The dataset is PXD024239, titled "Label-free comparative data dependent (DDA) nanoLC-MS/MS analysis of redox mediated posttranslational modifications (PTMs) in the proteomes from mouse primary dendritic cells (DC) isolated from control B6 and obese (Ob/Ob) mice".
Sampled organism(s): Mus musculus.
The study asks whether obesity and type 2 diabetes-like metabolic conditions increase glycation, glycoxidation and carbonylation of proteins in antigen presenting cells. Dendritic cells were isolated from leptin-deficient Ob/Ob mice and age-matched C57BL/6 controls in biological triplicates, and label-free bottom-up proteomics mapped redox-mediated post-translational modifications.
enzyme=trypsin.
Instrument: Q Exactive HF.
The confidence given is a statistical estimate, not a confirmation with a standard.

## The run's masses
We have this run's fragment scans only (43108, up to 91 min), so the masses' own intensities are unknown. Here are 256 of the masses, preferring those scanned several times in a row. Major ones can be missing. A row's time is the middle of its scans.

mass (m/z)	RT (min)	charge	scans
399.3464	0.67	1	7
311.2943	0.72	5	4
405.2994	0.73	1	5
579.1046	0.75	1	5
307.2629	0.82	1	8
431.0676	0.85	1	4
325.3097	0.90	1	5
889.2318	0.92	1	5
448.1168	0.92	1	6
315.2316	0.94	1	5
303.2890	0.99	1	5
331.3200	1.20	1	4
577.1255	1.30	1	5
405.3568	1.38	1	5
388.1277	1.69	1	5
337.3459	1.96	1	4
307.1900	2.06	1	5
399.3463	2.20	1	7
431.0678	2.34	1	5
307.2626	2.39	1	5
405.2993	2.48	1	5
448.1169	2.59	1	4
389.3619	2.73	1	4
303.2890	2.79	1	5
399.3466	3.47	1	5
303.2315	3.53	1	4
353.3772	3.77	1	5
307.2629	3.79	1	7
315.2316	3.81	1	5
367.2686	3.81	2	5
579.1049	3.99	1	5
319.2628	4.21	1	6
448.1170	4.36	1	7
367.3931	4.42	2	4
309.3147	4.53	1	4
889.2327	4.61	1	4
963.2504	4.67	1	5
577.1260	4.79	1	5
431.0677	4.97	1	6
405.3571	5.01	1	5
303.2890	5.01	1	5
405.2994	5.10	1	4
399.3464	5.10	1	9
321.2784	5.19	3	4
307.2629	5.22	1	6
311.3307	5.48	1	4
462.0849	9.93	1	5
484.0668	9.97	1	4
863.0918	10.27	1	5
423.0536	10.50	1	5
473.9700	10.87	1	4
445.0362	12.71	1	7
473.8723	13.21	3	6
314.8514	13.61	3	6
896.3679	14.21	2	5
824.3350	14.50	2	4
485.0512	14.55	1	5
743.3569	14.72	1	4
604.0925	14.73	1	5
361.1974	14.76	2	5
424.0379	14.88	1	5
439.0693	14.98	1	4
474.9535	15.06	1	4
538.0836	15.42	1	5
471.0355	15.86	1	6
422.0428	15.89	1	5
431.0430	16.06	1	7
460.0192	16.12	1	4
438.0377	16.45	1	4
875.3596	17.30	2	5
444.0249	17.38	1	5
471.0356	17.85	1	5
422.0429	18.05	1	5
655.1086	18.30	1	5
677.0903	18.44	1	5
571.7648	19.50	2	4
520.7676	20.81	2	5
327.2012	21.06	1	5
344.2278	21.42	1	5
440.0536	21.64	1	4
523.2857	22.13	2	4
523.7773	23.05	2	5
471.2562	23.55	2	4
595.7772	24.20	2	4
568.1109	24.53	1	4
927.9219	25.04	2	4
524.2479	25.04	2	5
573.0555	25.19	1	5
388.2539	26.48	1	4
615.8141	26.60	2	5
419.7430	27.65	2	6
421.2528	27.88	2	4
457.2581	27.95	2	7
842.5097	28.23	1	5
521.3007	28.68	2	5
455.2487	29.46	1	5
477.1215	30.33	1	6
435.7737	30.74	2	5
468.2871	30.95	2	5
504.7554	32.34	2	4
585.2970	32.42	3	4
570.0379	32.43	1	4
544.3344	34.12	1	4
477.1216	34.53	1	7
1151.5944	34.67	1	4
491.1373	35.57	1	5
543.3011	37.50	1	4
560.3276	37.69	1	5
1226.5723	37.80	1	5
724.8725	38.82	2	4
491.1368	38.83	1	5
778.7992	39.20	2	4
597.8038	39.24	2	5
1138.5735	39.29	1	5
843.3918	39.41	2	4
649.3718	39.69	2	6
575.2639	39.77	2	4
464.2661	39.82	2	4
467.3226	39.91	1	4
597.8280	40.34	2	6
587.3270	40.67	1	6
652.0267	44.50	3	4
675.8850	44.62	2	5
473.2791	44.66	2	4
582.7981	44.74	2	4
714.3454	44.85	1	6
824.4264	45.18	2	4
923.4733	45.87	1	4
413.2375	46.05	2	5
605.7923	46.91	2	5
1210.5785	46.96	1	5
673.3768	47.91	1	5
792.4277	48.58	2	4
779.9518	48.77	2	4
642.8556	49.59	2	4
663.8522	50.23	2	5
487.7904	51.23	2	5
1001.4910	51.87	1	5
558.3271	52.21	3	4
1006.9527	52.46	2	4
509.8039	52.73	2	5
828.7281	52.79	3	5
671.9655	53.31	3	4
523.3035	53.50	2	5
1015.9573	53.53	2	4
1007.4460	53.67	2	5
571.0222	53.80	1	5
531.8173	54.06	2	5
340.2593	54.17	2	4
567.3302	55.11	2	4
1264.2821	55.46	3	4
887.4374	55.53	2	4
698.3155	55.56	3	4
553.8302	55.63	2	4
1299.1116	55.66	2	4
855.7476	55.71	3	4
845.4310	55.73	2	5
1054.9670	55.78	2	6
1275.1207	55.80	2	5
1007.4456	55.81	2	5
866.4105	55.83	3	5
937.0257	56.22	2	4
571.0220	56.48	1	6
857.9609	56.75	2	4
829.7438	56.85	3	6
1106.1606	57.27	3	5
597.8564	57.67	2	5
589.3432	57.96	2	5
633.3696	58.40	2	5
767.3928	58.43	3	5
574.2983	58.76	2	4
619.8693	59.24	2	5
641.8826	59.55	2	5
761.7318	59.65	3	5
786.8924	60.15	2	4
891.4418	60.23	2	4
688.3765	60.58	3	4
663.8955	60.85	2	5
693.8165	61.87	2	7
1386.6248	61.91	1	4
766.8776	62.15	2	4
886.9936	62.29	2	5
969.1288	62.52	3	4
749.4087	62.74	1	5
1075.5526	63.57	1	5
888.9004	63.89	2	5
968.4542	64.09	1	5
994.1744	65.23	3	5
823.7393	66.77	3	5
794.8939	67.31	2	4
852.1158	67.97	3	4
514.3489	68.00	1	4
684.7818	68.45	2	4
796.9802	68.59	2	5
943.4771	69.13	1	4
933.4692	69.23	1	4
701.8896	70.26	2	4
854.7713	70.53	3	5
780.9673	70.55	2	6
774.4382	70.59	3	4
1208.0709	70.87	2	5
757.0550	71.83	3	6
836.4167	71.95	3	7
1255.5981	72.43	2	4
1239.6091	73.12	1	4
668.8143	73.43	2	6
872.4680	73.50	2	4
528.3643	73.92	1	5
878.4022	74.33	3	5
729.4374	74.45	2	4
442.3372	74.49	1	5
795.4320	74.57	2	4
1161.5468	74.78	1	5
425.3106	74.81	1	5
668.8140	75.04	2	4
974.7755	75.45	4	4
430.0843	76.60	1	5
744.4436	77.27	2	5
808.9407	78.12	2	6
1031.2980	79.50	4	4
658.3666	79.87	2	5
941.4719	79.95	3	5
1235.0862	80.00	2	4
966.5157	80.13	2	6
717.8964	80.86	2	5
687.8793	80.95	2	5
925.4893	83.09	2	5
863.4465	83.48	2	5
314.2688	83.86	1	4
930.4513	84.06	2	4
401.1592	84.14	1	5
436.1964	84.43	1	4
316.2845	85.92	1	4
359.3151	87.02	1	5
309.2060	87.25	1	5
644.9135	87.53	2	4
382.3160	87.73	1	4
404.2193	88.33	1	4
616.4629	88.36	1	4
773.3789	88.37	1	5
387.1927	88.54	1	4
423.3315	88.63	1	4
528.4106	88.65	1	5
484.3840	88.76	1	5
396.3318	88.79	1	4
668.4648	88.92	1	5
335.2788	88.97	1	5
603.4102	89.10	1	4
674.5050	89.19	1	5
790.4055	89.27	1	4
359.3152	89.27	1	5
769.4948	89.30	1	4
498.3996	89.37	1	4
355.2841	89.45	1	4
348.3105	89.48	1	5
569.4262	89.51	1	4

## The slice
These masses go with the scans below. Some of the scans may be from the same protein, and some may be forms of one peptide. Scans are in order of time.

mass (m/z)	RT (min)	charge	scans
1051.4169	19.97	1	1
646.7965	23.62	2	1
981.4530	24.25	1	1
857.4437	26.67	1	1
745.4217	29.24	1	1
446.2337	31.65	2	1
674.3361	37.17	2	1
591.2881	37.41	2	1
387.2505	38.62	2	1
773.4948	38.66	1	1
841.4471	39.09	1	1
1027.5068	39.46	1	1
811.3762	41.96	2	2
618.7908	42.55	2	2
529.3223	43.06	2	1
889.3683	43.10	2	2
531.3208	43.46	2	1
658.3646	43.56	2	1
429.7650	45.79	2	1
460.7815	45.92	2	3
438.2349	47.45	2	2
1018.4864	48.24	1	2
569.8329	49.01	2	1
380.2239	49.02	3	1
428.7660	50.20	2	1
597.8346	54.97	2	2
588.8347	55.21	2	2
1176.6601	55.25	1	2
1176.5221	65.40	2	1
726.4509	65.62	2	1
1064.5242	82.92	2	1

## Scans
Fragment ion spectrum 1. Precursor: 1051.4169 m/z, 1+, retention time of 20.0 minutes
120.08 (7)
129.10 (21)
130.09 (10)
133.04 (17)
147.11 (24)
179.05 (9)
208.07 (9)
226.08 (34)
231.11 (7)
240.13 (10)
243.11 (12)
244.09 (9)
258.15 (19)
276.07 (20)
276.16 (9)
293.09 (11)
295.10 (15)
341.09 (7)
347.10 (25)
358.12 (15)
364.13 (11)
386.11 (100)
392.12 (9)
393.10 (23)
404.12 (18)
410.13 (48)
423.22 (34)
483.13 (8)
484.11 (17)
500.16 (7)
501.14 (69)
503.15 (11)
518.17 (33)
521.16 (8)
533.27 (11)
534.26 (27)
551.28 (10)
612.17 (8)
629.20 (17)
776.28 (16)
Proposed peptide: [Gln->pyro-Glu]-QNC[Carbamidomethyl]DQFEK
Estimated confidence: very strong
Marked peaks: 120.08 -> immonium F | 129.10 -> y1-H2O | 133.04 -> immonium C(cam) | 147.11 -> y1 | 226.08 -> b2 | 244.09 -> int DQ | 258.15 -> y2-H2O | 276.07 -> int C[Carbamidomethyl]D | 276.16 -> y2 | 358.12 -> a3 | 386.11 -> b3 | 404.12 -> int C[Carbamidomethyl]DQ | 423.22 -> y3 | 483.13 -> b4-H2O | 484.11 -> b4-NH3 | 501.14 -> b4 | 518.17 -> int NC[Carbamidomethyl]DQ | 533.27 -> y4-H2O | 534.26 -> y4-NH3 | 551.28 -> y4 | 612.17 -> b5-NH3 | 629.20 -> b5

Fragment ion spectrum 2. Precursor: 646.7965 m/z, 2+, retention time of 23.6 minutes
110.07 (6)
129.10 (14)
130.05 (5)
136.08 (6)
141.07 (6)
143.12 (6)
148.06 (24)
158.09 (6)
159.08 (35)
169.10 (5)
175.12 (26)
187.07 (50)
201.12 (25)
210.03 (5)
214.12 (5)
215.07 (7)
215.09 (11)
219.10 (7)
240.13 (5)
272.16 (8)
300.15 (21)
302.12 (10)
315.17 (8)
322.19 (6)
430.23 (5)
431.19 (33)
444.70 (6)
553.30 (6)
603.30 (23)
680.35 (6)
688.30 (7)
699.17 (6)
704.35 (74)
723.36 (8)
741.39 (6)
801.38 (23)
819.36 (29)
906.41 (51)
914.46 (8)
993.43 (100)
Proposed peptide: DALSSDTSGHFR
Estimated confidence: very strong
Marked peaks: 110.07 -> immonium H | 158.09 -> y1-NH3 | 159.08 -> a2 | 175.12 -> y1 | 187.07 -> b2 | 201.12 -> int LS | 272.16 -> a3 | 300.15 -> b3 | 322.19 -> y2 | 444.70 -> y8-H2O++ | 603.30 -> y5 | 704.35 -> y6 | 906.41 -> y8 | 993.43 -> y9

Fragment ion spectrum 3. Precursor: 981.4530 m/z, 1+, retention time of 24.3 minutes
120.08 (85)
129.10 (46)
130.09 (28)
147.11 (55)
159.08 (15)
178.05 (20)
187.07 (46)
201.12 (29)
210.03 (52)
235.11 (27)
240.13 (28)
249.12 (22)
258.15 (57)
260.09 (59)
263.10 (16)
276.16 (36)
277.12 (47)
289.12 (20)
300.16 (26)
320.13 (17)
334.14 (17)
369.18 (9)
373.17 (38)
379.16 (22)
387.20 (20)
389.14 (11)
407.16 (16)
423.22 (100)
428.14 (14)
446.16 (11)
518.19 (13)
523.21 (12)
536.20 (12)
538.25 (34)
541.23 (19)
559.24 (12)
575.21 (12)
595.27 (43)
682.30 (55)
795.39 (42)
Proposed peptide: GELSGDFEK
Estimated confidence: very strong
Marked peaks: 120.08 -> immonium F | 129.10 -> y1-H2O | 147.11 -> y1 | 159.08 -> a2 | 187.07 -> b2 | 201.12 -> int LS | 235.11 -> int DF-CO | 249.12 -> int FE-CO | 258.15 -> y2-H2O | 260.09 -> int SGD | 263.10 -> int DF | 276.16 -> y2 | 277.12 -> int FE | 300.16 -> b3 | 320.13 -> int GDF | 369.18 -> b4-H2O | 373.17 -> int LSGD | 407.16 -> int SGDF | 423.22 -> y3 | 538.25 -> y4 | 541.23 -> b6-H2O | 559.24 -> b6 | 595.27 -> y5 | 682.30 -> y6 | 795.39 -> y7

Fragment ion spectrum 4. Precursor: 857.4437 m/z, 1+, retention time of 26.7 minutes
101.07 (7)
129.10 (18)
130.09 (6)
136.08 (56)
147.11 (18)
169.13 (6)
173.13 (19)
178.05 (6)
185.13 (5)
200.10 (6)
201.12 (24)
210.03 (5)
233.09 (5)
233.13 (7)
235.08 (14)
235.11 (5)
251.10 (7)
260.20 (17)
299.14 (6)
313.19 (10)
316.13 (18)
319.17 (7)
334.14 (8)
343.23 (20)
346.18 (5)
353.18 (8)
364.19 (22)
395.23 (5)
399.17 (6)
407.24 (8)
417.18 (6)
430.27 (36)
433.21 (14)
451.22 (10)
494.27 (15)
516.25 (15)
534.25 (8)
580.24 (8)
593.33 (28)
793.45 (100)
Proposed peptide: SLYSM[Oxidation]IK
Estimated confidence: very strong
Marked peaks: 129.10 -> y1-H2O | 136.08 -> immonium Y | 147.11 -> y1 | 173.13 -> a2 | 201.12 -> b2 | 260.20 -> y2 | 343.23 -> y3-CH4SO | 364.19 -> b3 | 407.24 -> y3 | 430.27 -> y4-CH4SO | 433.21 -> b4-H2O | 451.22 -> b4 | 494.27 -> y4 | 534.25 -> b5-CH4SO | 580.24 -> b5-H2O | 593.33 -> y5-CH4SO | 793.45 -> precursor-CH4SO

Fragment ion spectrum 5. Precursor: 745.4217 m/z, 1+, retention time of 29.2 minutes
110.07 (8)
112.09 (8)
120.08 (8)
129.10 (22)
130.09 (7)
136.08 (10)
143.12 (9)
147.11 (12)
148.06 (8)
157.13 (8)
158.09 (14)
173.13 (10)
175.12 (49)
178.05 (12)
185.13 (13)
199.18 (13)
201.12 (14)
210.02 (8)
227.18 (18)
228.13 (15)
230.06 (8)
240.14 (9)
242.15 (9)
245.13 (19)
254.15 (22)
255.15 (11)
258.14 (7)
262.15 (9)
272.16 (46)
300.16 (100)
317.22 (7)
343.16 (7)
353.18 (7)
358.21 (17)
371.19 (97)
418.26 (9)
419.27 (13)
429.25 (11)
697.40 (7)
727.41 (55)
Proposed peptide: [Acetyl]-SGIALSR
Estimated confidence: very strong
Marked peaks: 112.09 -> immonium R-NH3 | 157.13 -> int IA-CO | 173.13 -> int LS-CO | 175.12 -> y1 | 185.13 -> int IA | 201.12 -> int LS | 242.15 -> int GIA | 262.15 -> y2 | 272.16 -> a3 | 300.16 -> b3 | 353.18 -> b4-H2O | 371.19 -> b4 | 429.25 -> y4-NH3 | 727.41 -> precursor-H2O

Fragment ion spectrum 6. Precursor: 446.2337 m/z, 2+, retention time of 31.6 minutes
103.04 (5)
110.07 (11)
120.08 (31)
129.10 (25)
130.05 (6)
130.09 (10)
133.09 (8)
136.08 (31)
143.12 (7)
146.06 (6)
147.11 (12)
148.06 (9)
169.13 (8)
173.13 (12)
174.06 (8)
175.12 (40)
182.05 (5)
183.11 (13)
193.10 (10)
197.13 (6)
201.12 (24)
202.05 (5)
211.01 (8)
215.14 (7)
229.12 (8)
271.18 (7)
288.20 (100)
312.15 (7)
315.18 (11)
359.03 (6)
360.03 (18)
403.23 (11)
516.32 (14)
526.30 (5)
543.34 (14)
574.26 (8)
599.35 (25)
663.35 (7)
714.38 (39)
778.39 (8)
Proposed peptide: LDM[Oxidation]LDIR
Estimated confidence: very strong
Marked peaks: 175.12 -> y1 | 201.12 -> a2 | 229.12 -> b2 | 271.18 -> y2-NH3 | 288.20 -> y2 | 312.15 -> b3-CH4SO | 403.23 -> y3 | 516.32 -> y4 | 599.35 -> y5-CH4SO | 663.35 -> y5 | 714.38 -> y6-CH4SO

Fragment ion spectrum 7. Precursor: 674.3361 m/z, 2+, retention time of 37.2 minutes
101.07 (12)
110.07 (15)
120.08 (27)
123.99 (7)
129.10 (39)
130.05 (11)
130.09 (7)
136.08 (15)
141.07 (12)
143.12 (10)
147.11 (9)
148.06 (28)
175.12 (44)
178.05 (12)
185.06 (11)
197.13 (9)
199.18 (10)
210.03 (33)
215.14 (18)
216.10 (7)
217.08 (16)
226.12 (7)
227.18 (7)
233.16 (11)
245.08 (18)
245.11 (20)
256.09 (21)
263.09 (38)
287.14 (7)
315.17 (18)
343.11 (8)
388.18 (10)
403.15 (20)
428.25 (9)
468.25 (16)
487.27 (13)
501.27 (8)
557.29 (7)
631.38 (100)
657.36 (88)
Proposed peptide: EIKDAISGIGTDE
Estimated confidence: moderate
Marked peaks: 130.05 -> y1-H2O | 148.06 -> y1 | 215.14 -> a2 | 245.08 -> y2-H2O | 263.09 -> y2 | 403.15 -> y4-H2O | 468.25 -> b4-H2O | 557.29 -> b5

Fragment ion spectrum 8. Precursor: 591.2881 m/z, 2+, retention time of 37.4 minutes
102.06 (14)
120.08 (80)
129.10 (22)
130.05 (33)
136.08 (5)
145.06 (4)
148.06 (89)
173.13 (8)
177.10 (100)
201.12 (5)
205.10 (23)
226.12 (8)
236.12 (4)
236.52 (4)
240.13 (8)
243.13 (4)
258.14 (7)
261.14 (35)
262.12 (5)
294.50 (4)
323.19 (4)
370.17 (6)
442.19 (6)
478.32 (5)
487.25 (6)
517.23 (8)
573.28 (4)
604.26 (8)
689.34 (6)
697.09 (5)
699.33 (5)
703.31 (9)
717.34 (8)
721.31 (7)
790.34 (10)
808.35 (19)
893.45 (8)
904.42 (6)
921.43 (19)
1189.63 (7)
Proposed peptide: GFGSDKESILE
Estimated confidence: very strong
Marked peaks: 102.06 -> immonium E | 120.08 -> immonium F | 130.05 -> y1-H2O | 145.06 -> int GS | 148.06 -> y1 | 173.13 -> int SI-CO | 177.10 -> a2 | 201.12 -> int SI | 205.10 -> b2 | 240.13 -> int KE-H2O | 243.13 -> y2-H2O | 258.14 -> int KE | 261.14 -> y2 | 262.12 -> b3 | 703.31 -> b7-H2O | 721.31 -> b7 | 790.34 -> b8-H2O | 808.35 -> b8 | 921.43 -> b9

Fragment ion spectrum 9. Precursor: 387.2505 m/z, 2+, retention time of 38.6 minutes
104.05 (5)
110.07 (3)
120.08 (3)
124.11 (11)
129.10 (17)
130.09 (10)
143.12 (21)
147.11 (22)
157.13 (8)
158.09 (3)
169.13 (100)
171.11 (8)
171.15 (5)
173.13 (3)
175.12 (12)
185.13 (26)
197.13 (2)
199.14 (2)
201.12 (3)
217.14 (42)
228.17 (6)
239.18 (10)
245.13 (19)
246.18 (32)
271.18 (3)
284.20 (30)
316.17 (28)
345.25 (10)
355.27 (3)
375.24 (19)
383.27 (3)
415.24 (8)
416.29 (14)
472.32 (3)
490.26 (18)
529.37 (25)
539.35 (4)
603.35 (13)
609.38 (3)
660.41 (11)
Proposed peptide: LMLAVVK
Estimated confidence: very strong
Marked peaks: 104.05 -> immonium M | 129.10 -> y1-H2O | 130.09 -> y1-NH3 | 147.11 -> y1 | 217.14 -> a2 | 228.17 -> y2-H2O | 245.13 -> b2 | 246.18 -> y2 | 284.20 -> int LAV | 316.17 -> int MLA | 345.25 -> y3 | 383.27 -> int LAVV | 415.24 -> int MLAV | 416.29 -> y4 | 529.37 -> y5 | 609.38 -> b6-H2O | 660.41 -> y6

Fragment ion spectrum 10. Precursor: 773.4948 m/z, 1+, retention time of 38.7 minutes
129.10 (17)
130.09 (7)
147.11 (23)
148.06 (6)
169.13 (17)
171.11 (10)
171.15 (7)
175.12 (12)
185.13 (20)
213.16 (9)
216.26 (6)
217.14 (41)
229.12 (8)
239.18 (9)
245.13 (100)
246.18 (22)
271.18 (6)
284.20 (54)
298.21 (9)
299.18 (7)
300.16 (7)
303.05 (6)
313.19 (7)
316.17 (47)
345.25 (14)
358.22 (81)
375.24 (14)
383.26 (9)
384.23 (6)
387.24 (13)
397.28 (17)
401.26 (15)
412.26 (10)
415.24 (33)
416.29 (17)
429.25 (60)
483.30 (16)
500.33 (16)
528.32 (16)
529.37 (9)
The same neutral mass as scan 9, in a different charge state and at about the same time. The peaks in common include scan 9's b2, y1, y2, y3, y4 and y5.
Proposed peptide: LMLAVVK
Estimated confidence: very strong
Marked peaks: 129.10 -> y1-H2O | 147.11 -> y1 | 171.11 -> int AV | 185.13 -> int LA | 217.14 -> a2 | 245.13 -> b2 | 246.18 -> y2 | 284.20 -> int LAV | 316.17 -> int MLA | 345.25 -> y3 | 358.22 -> b3 | 383.26 -> int LAVV | 415.24 -> int MLAV | 416.29 -> y4 | 429.25 -> b4 | 500.33 -> a5 | 528.32 -> b5 | 529.37 -> y5

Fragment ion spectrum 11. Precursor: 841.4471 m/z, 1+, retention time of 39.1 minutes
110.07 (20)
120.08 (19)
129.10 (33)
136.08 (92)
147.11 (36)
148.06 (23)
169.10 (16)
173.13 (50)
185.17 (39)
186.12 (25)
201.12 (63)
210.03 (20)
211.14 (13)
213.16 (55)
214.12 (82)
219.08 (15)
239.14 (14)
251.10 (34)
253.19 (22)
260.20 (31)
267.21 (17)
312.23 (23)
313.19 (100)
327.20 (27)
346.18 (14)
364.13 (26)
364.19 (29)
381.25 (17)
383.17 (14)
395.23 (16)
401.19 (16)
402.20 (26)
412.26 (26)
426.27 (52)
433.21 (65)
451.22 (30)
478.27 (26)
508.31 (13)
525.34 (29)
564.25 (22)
Against scan 4, the neutral mass is about 16.00 Da lighter. Shared peaks include scan 4's b2, b3, b4, y1 and y2. Shifted by that mass: that scan's y4 to 478.27.
Proposed peptide: SLYSMIK
Estimated confidence: very strong
Marked peaks: 129.10 -> y1-H2O | 136.08 -> immonium Y | 147.11 -> y1 | 173.13 -> a2 | 201.12 -> b2 | 260.20 -> y2 | 364.19 -> b3 | 433.21 -> b4-H2O | 451.22 -> b4 | 478.27 -> y4 | 564.25 -> b5-H2O

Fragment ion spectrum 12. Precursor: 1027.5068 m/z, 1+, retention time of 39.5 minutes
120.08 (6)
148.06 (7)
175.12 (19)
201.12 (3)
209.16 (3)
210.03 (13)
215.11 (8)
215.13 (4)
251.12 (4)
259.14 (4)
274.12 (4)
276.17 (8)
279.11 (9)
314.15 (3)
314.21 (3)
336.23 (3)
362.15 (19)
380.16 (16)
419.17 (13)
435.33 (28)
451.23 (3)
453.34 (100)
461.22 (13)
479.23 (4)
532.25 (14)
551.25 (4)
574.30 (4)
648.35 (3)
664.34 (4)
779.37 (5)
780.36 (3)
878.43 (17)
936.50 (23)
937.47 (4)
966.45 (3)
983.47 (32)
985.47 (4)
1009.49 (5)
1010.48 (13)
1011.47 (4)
Proposed peptide: FMTVLC[Carbamidomethyl]TR
Estimated confidence: very strong
Marked peaks: 120.08 -> immonium F | 175.12 -> y1 | 251.12 -> a2 | 276.17 -> y2 | 279.11 -> b2 | 314.21 -> int TVL | 380.16 -> b3 | 461.22 -> b4-H2O | 479.23 -> b4 | 532.25 -> y4-NH3 | 574.30 -> b5-H2O | 648.35 -> y5 | 1009.49 -> precursor-H2O | 1010.48 -> precursor-NH3

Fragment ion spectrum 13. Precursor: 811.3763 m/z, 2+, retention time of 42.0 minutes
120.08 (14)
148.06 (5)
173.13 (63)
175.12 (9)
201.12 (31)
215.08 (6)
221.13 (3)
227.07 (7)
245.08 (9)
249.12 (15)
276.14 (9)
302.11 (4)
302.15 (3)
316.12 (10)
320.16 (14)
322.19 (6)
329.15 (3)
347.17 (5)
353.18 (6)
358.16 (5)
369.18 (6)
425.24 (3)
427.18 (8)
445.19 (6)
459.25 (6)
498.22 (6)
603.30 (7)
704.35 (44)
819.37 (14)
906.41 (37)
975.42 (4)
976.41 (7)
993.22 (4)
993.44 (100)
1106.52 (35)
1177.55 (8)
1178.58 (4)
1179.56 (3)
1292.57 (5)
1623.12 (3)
Relative to scan 2, the neutral mass is about 329.16 Da heavier. Shared peaks include scan 2's y1, y2, y5, y6, y8 and y9.
Proposed peptide: SLEDALSSDTSGHFR
Estimated confidence: very strong
Marked peaks: 120.08 -> immonium F | 173.13 -> a2 | 175.12 -> y1 | 201.12 -> b2 | 227.07 -> int ED-H2O | 245.08 -> int ED | 316.12 -> int EDA | 322.19 -> y2 | 358.16 -> int LED | 427.18 -> b4-H2O | 445.19 -> b4 | 459.25 -> y3 | 498.22 -> b5-H2O | 603.30 -> y5 | 704.35 -> y6 | 819.37 -> y7 | 906.41 -> y8 | 975.42 -> y9-H2O | 976.41 -> y9-NH3 | 993.44 -> y9 | 1106.52 -> y10 | 1177.55 -> y11 | 1292.57 -> y12

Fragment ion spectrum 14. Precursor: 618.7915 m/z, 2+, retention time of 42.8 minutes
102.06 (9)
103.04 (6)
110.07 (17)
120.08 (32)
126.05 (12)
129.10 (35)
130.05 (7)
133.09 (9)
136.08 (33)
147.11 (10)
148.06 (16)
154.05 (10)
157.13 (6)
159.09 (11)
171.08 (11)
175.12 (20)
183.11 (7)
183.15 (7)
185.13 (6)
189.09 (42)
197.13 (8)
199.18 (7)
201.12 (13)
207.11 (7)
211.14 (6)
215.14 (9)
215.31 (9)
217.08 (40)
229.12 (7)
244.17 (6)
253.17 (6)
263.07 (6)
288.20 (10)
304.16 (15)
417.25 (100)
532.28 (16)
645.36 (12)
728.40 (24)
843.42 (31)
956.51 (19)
Proposed peptide: SELDM[Oxidation]LDIRE
Estimated confidence: very strong
Marked peaks: 102.06 -> immonium E | 130.05 -> y1-H2O | 148.06 -> y1 | 189.09 -> a2 | 217.08 -> b2 | 304.16 -> y2 | 417.25 -> y3 | 532.28 -> y4 | 645.36 -> y5 | 728.40 -> y6-CH4SO | 843.42 -> y7-CH4SO | 956.51 -> y8-CH4SO

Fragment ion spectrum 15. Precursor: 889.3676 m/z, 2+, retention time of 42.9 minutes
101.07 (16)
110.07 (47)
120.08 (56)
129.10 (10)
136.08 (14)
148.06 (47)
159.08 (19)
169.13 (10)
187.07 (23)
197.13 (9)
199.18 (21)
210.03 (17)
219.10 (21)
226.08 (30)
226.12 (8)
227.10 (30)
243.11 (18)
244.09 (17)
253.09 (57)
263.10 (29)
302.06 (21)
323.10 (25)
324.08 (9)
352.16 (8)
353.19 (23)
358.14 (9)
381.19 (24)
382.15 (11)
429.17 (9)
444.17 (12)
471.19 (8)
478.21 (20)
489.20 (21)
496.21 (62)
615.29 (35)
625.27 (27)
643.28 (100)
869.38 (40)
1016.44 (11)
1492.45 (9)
Proposed peptide: GSVHDFPEFDANQDAE
Estimated confidence: strong
Marked peaks: 101.07 -> immonium Q | 110.07 -> immonium H | 120.08 -> immonium F | 148.06 -> y1 | 159.08 -> int DA-CO | 187.07 -> int DA | 219.10 -> y2 | 226.12 -> b3-H2O | 227.10 -> int PE | 243.11 -> int NQ | 244.09 -> int QD | 253.09 -> int HD | 263.10 -> int DF | 352.16 -> int VHD | 353.19 -> a4 | 358.14 -> int NQD | 381.19 -> b4 | 429.17 -> int DANQ | 444.17 -> y4-H2O | 478.21 -> b5-H2O | 489.20 -> int DFPE | 496.21 -> b5 | 615.29 -> a6 | 625.27 -> b6-H2O | 643.28 -> b6 | 869.38 -> b8 | 1016.44 -> b9

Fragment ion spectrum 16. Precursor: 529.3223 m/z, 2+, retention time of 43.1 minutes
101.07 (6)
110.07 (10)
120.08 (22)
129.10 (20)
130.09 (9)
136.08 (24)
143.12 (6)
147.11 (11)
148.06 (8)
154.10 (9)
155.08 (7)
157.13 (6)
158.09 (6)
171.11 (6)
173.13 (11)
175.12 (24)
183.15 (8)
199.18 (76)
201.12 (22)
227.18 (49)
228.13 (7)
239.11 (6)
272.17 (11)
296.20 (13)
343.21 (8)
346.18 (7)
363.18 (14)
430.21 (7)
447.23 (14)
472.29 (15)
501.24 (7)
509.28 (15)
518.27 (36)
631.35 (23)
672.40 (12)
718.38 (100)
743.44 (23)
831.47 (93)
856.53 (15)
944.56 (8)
Proposed peptide: ILISLATGNR
Estimated confidence: very strong
Marked peaks: 158.09 -> y1-NH3 | 173.13 -> int IS-CO | 175.12 -> y1 | 199.18 -> a2 | 201.12 -> int IS | 227.18 -> b2 | 346.18 -> y3 | 430.21 -> y4-NH3 | 447.23 -> y4 | 501.24 -> y5-NH3 | 518.27 -> y5 | 631.35 -> y6 | 718.38 -> y7 | 831.47 -> y8 | 944.56 -> y9

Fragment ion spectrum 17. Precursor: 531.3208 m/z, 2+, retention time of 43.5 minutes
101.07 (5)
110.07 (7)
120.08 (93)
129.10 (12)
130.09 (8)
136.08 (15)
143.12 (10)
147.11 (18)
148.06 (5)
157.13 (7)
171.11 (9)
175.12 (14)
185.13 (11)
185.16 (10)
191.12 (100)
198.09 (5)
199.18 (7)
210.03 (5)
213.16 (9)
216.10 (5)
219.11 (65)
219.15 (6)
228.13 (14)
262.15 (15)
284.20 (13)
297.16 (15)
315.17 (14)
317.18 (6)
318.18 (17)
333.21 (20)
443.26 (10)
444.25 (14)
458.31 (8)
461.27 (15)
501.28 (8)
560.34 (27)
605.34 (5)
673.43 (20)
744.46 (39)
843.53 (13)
Proposed peptide: AFVAIVQSVK
Estimated confidence: very strong
Marked peaks: 101.07 -> immonium Q | 120.08 -> immonium F | 129.10 -> y1-H2O | 130.09 -> y1-NH3 | 143.12 -> int VA-CO | 147.11 -> y1 | 157.13 -> int AI-CO | 171.11 -> int VA | 185.13 -> int AI | 185.16 -> int IV-CO | 191.12 -> a2 | 198.09 -> int QS-H2O | 213.16 -> int IV | 216.10 -> int QS | 219.11 -> b2 | 228.13 -> int VQ | 284.20 -> int VAI | 297.16 -> int VQS-H2O | 315.17 -> int VQS | 318.18 -> b3 | 333.21 -> y3 | 443.26 -> y4-H2O | 444.25 -> y4-NH3 | 461.27 -> y4 | 560.34 -> y5 | 673.43 -> y6 | 744.46 -> y7 | 843.53 -> y8

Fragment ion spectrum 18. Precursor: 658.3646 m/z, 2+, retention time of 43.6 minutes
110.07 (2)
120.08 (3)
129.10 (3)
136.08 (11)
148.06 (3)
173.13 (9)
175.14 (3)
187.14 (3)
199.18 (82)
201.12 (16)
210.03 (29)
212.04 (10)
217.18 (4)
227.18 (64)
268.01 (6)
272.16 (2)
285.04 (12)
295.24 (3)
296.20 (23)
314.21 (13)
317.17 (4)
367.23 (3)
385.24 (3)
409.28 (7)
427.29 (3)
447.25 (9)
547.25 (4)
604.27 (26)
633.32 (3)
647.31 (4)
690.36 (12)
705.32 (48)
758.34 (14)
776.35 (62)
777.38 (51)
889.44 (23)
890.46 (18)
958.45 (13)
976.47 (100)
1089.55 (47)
Compared with scan 16, this peptide measures about 258.08 Da heavier. Recurring here: scan 16's b2. Moved by the same mass: that scan's y3 to 604.27 (y5 here), y4 to 705.32 (y6 here), y5 to 776.35 (y7 here), y6 to 889.44 (y8 here), y7 to 976.47 (y9 here).
Proposed peptide: ILISLATGNREE
Estimated confidence: very strong
Marked peaks: 148.06 -> y1 | 173.13 -> int IS-CO | 199.18 -> a2 | 201.12 -> int IS | 227.18 -> b2 | 272.16 -> int SLA | 296.20 -> int LIS-H2O | 314.21 -> int LIS | 385.24 -> int ISLA | 409.28 -> b4-H2O | 427.29 -> b4 | 547.25 -> y4 | 604.27 -> y5 | 705.32 -> y6 | 758.34 -> y7-H2O | 776.35 -> y7 | 889.44 -> y8 | 958.45 -> y9-H2O | 976.47 -> y9 | 1089.55 -> y10

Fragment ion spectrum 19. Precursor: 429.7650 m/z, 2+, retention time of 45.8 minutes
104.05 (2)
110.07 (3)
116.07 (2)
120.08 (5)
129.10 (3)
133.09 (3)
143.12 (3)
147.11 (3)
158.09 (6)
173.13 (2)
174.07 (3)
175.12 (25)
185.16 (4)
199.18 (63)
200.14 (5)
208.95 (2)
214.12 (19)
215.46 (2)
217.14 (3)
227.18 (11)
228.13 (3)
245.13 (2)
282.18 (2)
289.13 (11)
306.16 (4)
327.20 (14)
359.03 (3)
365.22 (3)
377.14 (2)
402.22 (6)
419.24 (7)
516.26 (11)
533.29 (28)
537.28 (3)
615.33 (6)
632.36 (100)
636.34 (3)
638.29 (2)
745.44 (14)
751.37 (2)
Proposed peptide: LIVNLMR
Estimated confidence: very strong
Marked peaks: 104.05 -> immonium M | 158.09 -> y1-NH3 | 175.12 -> y1 | 199.18 -> a2 | 200.14 -> int NL-CO | 214.12 -> int VN | 217.14 -> int LM-CO | 227.18 -> b2 | 228.13 -> int NL | 245.13 -> int LM | 289.13 -> y2-NH3 | 306.16 -> y2 | 327.20 -> int IVN | 402.22 -> y3-NH3 | 419.24 -> y3 | 516.26 -> y4-NH3 | 533.29 -> y4 | 615.33 -> y5-NH3 | 632.36 -> y5 | 745.44 -> y6

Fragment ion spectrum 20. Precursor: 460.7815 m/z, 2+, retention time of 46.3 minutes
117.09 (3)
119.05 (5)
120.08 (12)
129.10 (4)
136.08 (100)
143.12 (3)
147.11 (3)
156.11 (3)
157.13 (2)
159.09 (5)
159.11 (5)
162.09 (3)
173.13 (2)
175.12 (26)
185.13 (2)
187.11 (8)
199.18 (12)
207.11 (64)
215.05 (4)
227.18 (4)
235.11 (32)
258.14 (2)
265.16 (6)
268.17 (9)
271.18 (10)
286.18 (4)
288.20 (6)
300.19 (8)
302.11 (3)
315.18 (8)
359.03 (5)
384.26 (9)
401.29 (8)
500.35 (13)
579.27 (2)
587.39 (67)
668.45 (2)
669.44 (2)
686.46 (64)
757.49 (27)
Proposed peptide: YAVSVLLR
Estimated confidence: very strong
Marked peaks: 136.08 -> immonium Y | 159.11 -> int VS-CO | 175.12 -> y1 | 187.11 -> int VS | 199.18 -> int LL-CO | 207.11 -> a2 | 227.18 -> int LL | 235.11 -> b2 | 258.14 -> int AVS | 268.17 -> int VSV-H2O | 271.18 -> y2-NH3 | 286.18 -> int VSV | 288.20 -> y2 | 300.19 -> int SVL | 384.26 -> y3-NH3 | 401.29 -> y3 | 500.35 -> y4 | 587.39 -> y5 | 668.45 -> y6-H2O | 686.46 -> y6 | 757.49 -> y7

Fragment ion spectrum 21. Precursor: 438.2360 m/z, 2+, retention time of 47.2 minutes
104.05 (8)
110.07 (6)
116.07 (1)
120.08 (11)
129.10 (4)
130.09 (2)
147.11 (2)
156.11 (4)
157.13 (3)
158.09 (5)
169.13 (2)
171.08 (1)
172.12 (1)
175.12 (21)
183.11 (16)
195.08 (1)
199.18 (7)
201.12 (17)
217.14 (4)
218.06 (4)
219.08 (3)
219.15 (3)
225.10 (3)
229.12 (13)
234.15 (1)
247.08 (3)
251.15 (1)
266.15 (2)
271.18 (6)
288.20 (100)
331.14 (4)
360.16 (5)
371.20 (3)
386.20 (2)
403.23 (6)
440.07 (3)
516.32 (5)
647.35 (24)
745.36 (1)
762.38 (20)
Relative to scan 6, this peptide measures about 16.00 Da lighter. Shared peaks include that scan's b2, y1, y2, y3 and y4. Moved by the same mass: scan 6's y5 to 647.35.
Proposed peptide: LDMLDIR
Estimated confidence: very strong
Marked peaks: 104.05 -> immonium M | 158.09 -> y1-NH3 | 175.12 -> y1 | 201.12 -> a2 | 219.08 -> int DM-CO | 229.12 -> b2 | 247.08 -> int DM | 271.18 -> y2-NH3 | 288.20 -> y2 | 360.16 -> b3 | 386.20 -> y3-NH3 | 403.23 -> y3 | 516.32 -> y4 | 647.35 -> y5 | 745.36 -> y6-NH3 | 762.38 -> y6

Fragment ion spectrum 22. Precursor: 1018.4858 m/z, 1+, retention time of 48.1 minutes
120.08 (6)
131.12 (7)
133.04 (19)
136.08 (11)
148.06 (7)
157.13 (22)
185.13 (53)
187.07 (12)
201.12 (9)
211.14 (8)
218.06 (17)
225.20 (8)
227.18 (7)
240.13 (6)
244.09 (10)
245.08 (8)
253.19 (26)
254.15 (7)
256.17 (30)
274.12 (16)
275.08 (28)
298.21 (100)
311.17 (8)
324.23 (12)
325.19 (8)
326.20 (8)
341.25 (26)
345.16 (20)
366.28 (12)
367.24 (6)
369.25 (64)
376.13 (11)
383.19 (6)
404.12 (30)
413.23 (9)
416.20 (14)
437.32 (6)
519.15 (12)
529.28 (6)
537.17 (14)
Proposed peptide: ALLALC[Carbamidomethyl]GGED
Estimated confidence: strong
Marked peaks: 133.04 -> immonium C(cam) | 157.13 -> a2 | 185.13 -> b2 | 244.09 -> int GGE | 245.08 -> y2-H2O | 275.08 -> int C[Carbamidomethyl]GG | 298.21 -> b3 | 341.25 -> a4 | 345.16 -> int ALC[Carbamidomethyl] | 369.25 -> b4 | 404.12 -> int C[Carbamidomethyl]GGE | 519.15 -> y5-H2O | 537.17 -> y5

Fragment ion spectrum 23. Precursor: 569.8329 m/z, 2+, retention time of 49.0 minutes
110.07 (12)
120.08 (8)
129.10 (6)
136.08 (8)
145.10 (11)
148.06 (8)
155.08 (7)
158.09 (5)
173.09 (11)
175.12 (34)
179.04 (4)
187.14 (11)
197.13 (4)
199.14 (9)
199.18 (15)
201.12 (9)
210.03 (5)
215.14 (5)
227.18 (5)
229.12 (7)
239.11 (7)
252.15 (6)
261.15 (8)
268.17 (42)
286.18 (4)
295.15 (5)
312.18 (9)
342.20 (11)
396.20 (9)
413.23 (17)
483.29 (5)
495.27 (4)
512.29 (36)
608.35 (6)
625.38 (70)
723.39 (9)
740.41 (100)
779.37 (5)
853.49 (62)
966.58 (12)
Proposed peptide: ATIIDIVTHR
Estimated confidence: very strong
Marked peaks: 110.07 -> immonium H | 145.10 -> a2 | 155.08 -> b2-H2O | 158.09 -> y1-NH3 | 173.09 -> b2 | 175.12 -> y1 | 187.14 -> int TI-CO | 197.13 -> int TI-H2O | 199.18 -> int II-CO | 201.12 -> int VT | 215.14 -> int TI | 227.18 -> int II | 229.12 -> int ID | 239.11 -> int TH | 268.17 -> b3-H2O | 286.18 -> b3 | 295.15 -> y2-NH3 | 312.18 -> y2 | 342.20 -> int IID | 396.20 -> y3-NH3 | 413.23 -> y3 | 495.27 -> y4-NH3 | 512.29 -> y4 | 608.35 -> y5-NH3 | 625.38 -> y5 | 723.39 -> y6-NH3 | 740.41 -> y6 | 853.49 -> y7 | 966.58 -> y8

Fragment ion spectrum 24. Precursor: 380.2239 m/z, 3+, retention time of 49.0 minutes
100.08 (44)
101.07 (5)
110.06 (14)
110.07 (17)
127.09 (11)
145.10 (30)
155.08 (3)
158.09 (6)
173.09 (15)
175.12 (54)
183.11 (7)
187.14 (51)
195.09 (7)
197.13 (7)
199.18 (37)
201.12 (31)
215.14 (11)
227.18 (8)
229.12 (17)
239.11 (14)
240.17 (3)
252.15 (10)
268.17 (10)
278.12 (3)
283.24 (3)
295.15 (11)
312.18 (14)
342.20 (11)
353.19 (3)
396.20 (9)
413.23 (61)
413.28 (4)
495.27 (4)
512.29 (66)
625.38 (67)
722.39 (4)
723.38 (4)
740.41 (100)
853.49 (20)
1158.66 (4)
Same neutral mass as scan 23, at another charge and at about the same time. Shared peaks include that scan's b2, y1, y2, y3, y4, y5, y6 and y7.
Proposed peptide: ATIIDIVTHR
Estimated confidence: very strong
Marked peaks: 110.07 -> immonium H | 145.10 -> a2 | 155.08 -> b2-H2O | 158.09 -> y1-NH3 | 173.09 -> b2 | 175.12 -> y1 | 183.11 -> int VT-H2O | 187.14 -> int TI-CO | 197.13 -> int TI-H2O | 199.18 -> int II-CO | 201.12 -> int VT | 215.14 -> int TI | 227.18 -> int II | 229.12 -> int ID | 239.11 -> int TH | 268.17 -> b3-H2O | 295.15 -> y2-NH3 | 312.18 -> y2 | 342.20 -> int IID | 396.20 -> y3-NH3 | 413.23 -> y3 | 495.27 -> y4-NH3 | 512.29 -> y4 | 625.38 -> y5 | 722.39 -> y6-H2O | 723.38 -> y6-NH3 | 740.41 -> y6 | 853.49 -> y7

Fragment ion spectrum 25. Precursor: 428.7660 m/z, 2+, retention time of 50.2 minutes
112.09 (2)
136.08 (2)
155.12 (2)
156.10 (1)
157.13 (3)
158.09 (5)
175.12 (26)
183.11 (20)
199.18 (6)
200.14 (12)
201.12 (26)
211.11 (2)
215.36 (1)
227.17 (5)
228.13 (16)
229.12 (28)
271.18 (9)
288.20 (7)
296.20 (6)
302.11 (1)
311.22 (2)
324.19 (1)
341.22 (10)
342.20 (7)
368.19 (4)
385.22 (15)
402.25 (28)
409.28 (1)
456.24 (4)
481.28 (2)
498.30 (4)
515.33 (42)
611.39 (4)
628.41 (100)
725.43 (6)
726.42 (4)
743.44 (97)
Proposed peptide: IDLLNIR
Estimated confidence: very strong
Marked peaks: 112.09 -> immonium R-NH3 | 158.09 -> y1-NH3 | 175.12 -> y1 | 199.18 -> int LL-CO | 200.14 -> int LN-CO | 201.12 -> a2 | 211.11 -> b2-H2O | 227.17 -> int LL | 228.13 -> int LN | 229.12 -> b2 | 271.18 -> y2-NH3 | 288.20 -> y2 | 324.19 -> b3-H2O | 341.22 -> int LLN | 342.20 -> b3 | 385.22 -> y3-NH3 | 402.25 -> y3 | 498.30 -> y4-NH3 | 515.33 -> y4 | 611.39 -> y5-NH3 | 628.41 -> y5 | 725.43 -> y6-H2O | 726.42 -> y6-NH3 | 743.44 -> y6

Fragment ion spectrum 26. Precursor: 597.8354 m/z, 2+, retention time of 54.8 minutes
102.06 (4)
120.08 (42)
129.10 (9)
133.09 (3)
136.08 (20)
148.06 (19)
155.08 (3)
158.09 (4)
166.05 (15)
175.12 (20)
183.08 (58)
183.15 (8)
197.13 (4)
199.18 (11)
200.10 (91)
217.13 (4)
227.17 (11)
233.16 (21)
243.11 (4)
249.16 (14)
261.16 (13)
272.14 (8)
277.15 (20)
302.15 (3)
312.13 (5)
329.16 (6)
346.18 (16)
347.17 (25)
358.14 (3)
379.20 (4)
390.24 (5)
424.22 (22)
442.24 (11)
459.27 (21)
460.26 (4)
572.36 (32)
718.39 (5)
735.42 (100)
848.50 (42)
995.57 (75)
Proposed peptide: AQFIYILGNR
Estimated confidence: very strong
Marked peaks: 120.08 -> immonium F | 136.08 -> immonium Y | 158.09 -> y1-NH3 | 175.12 -> y1 | 183.08 -> b2-NH3 | 199.18 -> int IL-CO | 200.10 -> b2 | 227.17 -> int IL | 233.16 -> int FI-CO | 249.16 -> int IY-CO | 261.16 -> int FI | 272.14 -> y2-NH3 | 277.15 -> int IY | 329.16 -> b3-H2O | 346.18 -> y3 | 347.17 -> b3 | 390.24 -> int IYI | 424.22 -> int FIY | 442.24 -> b4-H2O | 459.27 -> y4 | 460.26 -> b4 | 572.36 -> y5 | 718.39 -> b6-H2O | 735.42 -> y6 | 848.50 -> y7 | 995.57 -> y8

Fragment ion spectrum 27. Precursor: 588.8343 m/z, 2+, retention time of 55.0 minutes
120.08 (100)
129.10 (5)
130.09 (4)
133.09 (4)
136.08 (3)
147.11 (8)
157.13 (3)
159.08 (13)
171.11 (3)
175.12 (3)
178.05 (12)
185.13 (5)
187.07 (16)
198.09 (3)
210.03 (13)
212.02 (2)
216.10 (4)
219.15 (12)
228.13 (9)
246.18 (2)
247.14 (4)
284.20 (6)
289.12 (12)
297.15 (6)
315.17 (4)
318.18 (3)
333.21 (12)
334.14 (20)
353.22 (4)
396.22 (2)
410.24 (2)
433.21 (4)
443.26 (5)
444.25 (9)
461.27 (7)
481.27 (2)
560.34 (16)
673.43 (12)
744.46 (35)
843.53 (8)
Compared with scan 17, the neutral mass is about 115.03 Da heavier. The peaks in common include scan 17's y1, y3, y4, y5, y6, y7 and y8. Moved by the same mass: that scan's b2 to 334.14 (b3 here), b3 to 433.21 (b4 here).
Proposed peptide: DAFVAIVQSVK
Estimated confidence: very strong
Marked peaks: 120.08 -> immonium F | 129.10 -> y1-H2O | 130.09 -> y1-NH3 | 147.11 -> y1 | 157.13 -> int AI-CO | 159.08 -> a2 | 171.11 -> int VA | 185.13 -> int AI | 187.07 -> b2 | 198.09 -> int QS-H2O | 216.10 -> int QS | 219.15 -> int FV-CO | 228.13 -> int VQ | 246.18 -> y2 | 247.14 -> int FV | 284.20 -> int VAI | 297.15 -> int VQS-H2O | 315.17 -> int VQS | 318.18 -> int AFV | 333.21 -> y3 | 334.14 -> b3 | 433.21 -> b4 | 443.26 -> y4-H2O | 444.25 -> y4-NH3 | 461.27 -> y4 | 560.34 -> y5 | 673.43 -> y6 | 744.46 -> y7 | 843.53 -> y8

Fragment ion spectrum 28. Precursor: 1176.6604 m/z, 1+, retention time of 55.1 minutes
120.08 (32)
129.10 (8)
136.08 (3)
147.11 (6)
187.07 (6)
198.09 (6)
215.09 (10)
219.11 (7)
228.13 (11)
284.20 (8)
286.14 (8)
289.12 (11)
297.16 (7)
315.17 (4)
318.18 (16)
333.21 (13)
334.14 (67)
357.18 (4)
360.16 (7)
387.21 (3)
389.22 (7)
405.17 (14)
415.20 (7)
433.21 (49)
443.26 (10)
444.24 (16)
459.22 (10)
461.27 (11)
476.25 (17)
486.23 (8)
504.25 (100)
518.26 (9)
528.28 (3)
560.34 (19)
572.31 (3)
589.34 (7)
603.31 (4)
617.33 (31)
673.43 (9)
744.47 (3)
The same neutral mass as scan 27, at another charge and at about the same time. The peaks in common include that scan's b2, b3, b4, y1, y3, y4, y5 and y6.
Proposed peptide: DAFVAIVQSVK
Estimated confidence: very strong
Marked peaks: 120.08 -> immonium F | 129.10 -> y1-H2O | 147.11 -> y1 | 187.07 -> b2 | 219.11 -> int AF | 228.13 -> int VQ | 284.20 -> int VAI | 297.16 -> int VQS-H2O | 315.17 -> int VQS | 318.18 -> int AFV | 333.21 -> y3 | 334.14 -> b3 | 389.22 -> int AFVA | 433.21 -> b4 | 443.26 -> y4-H2O | 461.27 -> y4 | 476.25 -> a5 | 486.23 -> b5-H2O | 504.25 -> b5 | 560.34 -> y5 | 589.34 -> a6 | 617.33 -> b6 | 673.43 -> y6

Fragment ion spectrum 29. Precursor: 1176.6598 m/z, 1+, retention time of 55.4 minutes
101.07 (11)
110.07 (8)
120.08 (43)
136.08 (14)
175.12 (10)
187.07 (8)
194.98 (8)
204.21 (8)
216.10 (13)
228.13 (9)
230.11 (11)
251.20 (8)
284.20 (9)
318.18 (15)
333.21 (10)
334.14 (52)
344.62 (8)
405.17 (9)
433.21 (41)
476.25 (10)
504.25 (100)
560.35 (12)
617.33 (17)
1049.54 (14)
Same precursor as scan 28 and at about the same time. Recurring here: scan 28's b2, b3, b4, b5, b6, y3 and y5.
Proposed peptide: DAFVAIVQSVK
Estimated confidence: very strong
Marked peaks: 101.07 -> immonium Q | 120.08 -> immonium F | 187.07 -> b2 | 216.10 -> int QS | 228.13 -> int VQ | 284.20 -> int VAI | 318.18 -> int AFV | 333.21 -> y3 | 334.14 -> b3 | 433.21 -> b4 | 476.25 -> a5 | 504.25 -> b5 | 560.35 -> y5 | 617.33 -> b6

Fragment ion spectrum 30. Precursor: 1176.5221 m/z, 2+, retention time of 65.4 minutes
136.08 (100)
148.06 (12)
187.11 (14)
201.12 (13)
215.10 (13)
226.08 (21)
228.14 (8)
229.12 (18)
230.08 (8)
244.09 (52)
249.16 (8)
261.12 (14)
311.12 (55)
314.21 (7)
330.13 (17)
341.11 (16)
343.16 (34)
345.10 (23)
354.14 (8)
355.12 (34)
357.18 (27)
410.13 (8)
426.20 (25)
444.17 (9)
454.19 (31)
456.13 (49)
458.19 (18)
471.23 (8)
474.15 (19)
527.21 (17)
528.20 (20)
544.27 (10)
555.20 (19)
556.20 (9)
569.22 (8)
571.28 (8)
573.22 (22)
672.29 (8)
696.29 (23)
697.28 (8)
Proposed peptide: ENDDVVSEDLVQQDVQDLYE
Estimated confidence: strong
Marked peaks: 136.08 -> immonium Y | 148.06 -> y1 | 187.11 -> int VS | 201.12 -> int DL-CO | 215.10 -> int DV | 226.08 -> b2-H2O | 228.14 -> int VQ | 229.12 -> int DL | 230.08 -> int ND | 244.09 -> b2 | 311.12 -> y2 | 330.13 -> int DDV | 341.11 -> b3-H2O | 343.16 -> int QDV | 345.10 -> int NDD | 357.18 -> int QDL | 444.17 -> int NDDV | 456.13 -> b4-H2O | 458.19 -> int DVQD | 474.15 -> b4 | 555.20 -> b5-H2O | 556.20 -> b5-NH3 | 573.22 -> b5 | 672.29 -> b6

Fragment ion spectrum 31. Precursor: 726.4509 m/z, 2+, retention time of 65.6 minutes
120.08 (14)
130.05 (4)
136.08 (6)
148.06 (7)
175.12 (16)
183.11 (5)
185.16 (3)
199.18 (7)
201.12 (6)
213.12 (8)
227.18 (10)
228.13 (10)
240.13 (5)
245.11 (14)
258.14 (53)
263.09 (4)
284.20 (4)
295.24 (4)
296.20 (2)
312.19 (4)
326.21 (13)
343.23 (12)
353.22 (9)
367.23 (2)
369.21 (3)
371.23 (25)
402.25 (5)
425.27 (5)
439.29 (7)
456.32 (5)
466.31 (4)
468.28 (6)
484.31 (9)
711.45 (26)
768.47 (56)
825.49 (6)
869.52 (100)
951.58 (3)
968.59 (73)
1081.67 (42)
Proposed peptide: SGLLLVTGPLVINR
Estimated confidence: very strong
Marked peaks: 175.12 -> y1 | 183.11 -> int VT-H2O | 199.18 -> int LL-CO | 201.12 -> int VT | 227.18 -> int LL | 228.13 -> int IN | 240.13 -> b3-H2O | 258.14 -> b3 | 284.20 -> int GLL | 343.23 -> a4 | 353.22 -> b4-H2O | 367.23 -> int GPLV | 371.23 -> b4 | 402.25 -> y3 | 456.32 -> a5 | 466.31 -> b5-H2O | 484.31 -> b5 | 711.45 -> y6 | 768.47 -> y7 | 869.52 -> y8 | 968.59 -> y9 | 1081.67 -> y10

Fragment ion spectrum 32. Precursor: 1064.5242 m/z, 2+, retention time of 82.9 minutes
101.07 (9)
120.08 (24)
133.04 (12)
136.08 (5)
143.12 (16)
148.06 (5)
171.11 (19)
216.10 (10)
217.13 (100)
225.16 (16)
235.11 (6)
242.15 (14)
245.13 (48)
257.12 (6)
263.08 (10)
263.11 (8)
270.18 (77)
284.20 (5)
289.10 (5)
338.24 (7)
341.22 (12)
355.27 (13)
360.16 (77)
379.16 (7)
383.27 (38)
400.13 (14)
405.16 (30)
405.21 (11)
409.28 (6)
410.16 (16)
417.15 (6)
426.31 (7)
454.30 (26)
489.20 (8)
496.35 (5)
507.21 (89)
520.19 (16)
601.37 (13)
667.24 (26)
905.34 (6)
Proposed peptide: GLVLIAFSQYLQQC[Carbamidomethyl]PFDE
Estimated confidence: very strong
Marked peaks: 101.07 -> immonium Q | 120.08 -> immonium F | 133.04 -> immonium C(cam) | 136.08 -> immonium Y | 143.12 -> a2 | 148.06 -> y1 | 171.11 -> b2 | 216.10 -> int SQ | 217.13 -> int PF-CO | 235.11 -> int FS | 242.15 -> int LQ | 245.13 -> int PF | 257.12 -> int QQ | 263.08 -> y2 | 270.18 -> b3 | 289.10 -> int QC[Carbamidomethyl] | 355.27 -> a4 | 360.16 -> int PFD | 379.16 -> int SQY | 383.27 -> b4 | 405.16 -> int C[Carbamidomethyl]PF | 405.21 -> int QYL | 410.16 -> y3 | 417.15 -> int QQC[Carbamidomethyl] | 489.20 -> y4-H2O | 496.35 -> b5 | 507.21 -> y4 | 520.19 -> int C[Carbamidomethyl]PFD | 667.24 -> y5 | 905.34 -> y7-H2O

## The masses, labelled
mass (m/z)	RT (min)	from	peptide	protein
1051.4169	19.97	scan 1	[Gln->pyro-Glu]-QNC[Carbamidomethyl]DQFEK	ALB of Bos taurus, a contaminant
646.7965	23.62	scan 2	DALSSDTSGHFR	Anxa6
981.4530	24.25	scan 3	GELSGDFEK	Anxa6
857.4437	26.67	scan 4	SLYSM[Oxidation]IK	Anxa6 (or a close relative)
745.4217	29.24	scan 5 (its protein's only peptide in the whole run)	[Acetyl]-SGIALSR	Ube2i (rests on one peptide)
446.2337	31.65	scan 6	LDM[Oxidation]LDIR	Anxa6 (or a close relative)
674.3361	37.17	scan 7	EIKDAISGIGTDE (uncertain)	a variant or close relative of Anxa6, if the peptide is right
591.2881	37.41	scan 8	GFGSDKESILE	Anxa6
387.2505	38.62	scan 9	LMLAVVK	Anxa6
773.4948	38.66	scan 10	LMLAVVK	Anxa6
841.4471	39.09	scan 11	SLYSMIK	Anxa6 (or a close relative)
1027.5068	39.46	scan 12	FMTVLC[Carbamidomethyl]TR	Anxa6
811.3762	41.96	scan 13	SLEDALSSDTSGHFR	Anxa6
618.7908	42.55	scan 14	SELDM[Oxidation]LDIRE	Anxa6
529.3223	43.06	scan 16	ILISLATGNR	Anxa6
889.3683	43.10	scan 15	GSVHDFPEFDANQDAE	Anxa6
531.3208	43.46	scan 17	AFVAIVQSVK	Anxa6
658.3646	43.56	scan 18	ILISLATGNREE	Anxa6
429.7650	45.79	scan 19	LIVNLMR	Anxa6
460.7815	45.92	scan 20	YAVSVLLR	ALB of Bos taurus, a contaminant
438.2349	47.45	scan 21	LDMLDIR	Anxa6 (or a close relative)
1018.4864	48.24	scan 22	ALLALC[Carbamidomethyl]GGED	Anxa6
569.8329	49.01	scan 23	ATIIDIVTHR	Anxa6
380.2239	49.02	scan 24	ATIIDIVTHR	Anxa6
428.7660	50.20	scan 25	IDLLNIR	Anxa6 (or a close relative)
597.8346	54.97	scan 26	AQFIYILGNR	Anxa6
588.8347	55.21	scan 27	DAFVAIVQSVK	Anxa6
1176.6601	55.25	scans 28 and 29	DAFVAIVQSVK	Anxa6
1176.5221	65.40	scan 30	ENDDVVSEDLVQQDVQDLYE	Anxa6
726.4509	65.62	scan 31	SGLLLVTGPLVINR	Rpl6
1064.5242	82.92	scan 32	GLVLIAFSQYLQQC[Carbamidomethyl]PFDE	ALB of Bos taurus, a contaminant

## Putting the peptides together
- Scans 1, 20 and 32: 3 peptides of Albumin (ALB, P02769, Bos taurus), a common contaminant. These scans cover residues 45-62, 364-371 and 413-420 of its 607 residues.
- Scans 2, 3, 4, 6, 8, 9, 10, 11, 12, 13, 14, 15, 16, 17, 18, 19, 21, 22, 23, 24, 25, 26, 27, 28, 29 and 30: 20 peptides of Annexin A6 (Anxa6, P14824). These scans cover residues 12-27, 35-45, 85-91, 167-186, 197-206, 232-247, 282-291, 300-306, 384-393, 484-498, 500-511, 547-554, 588-598, 632-638 and 664-673 of its 673 residues. 3 of the peptides could also come from a close relative. Scan 7 may belong here too.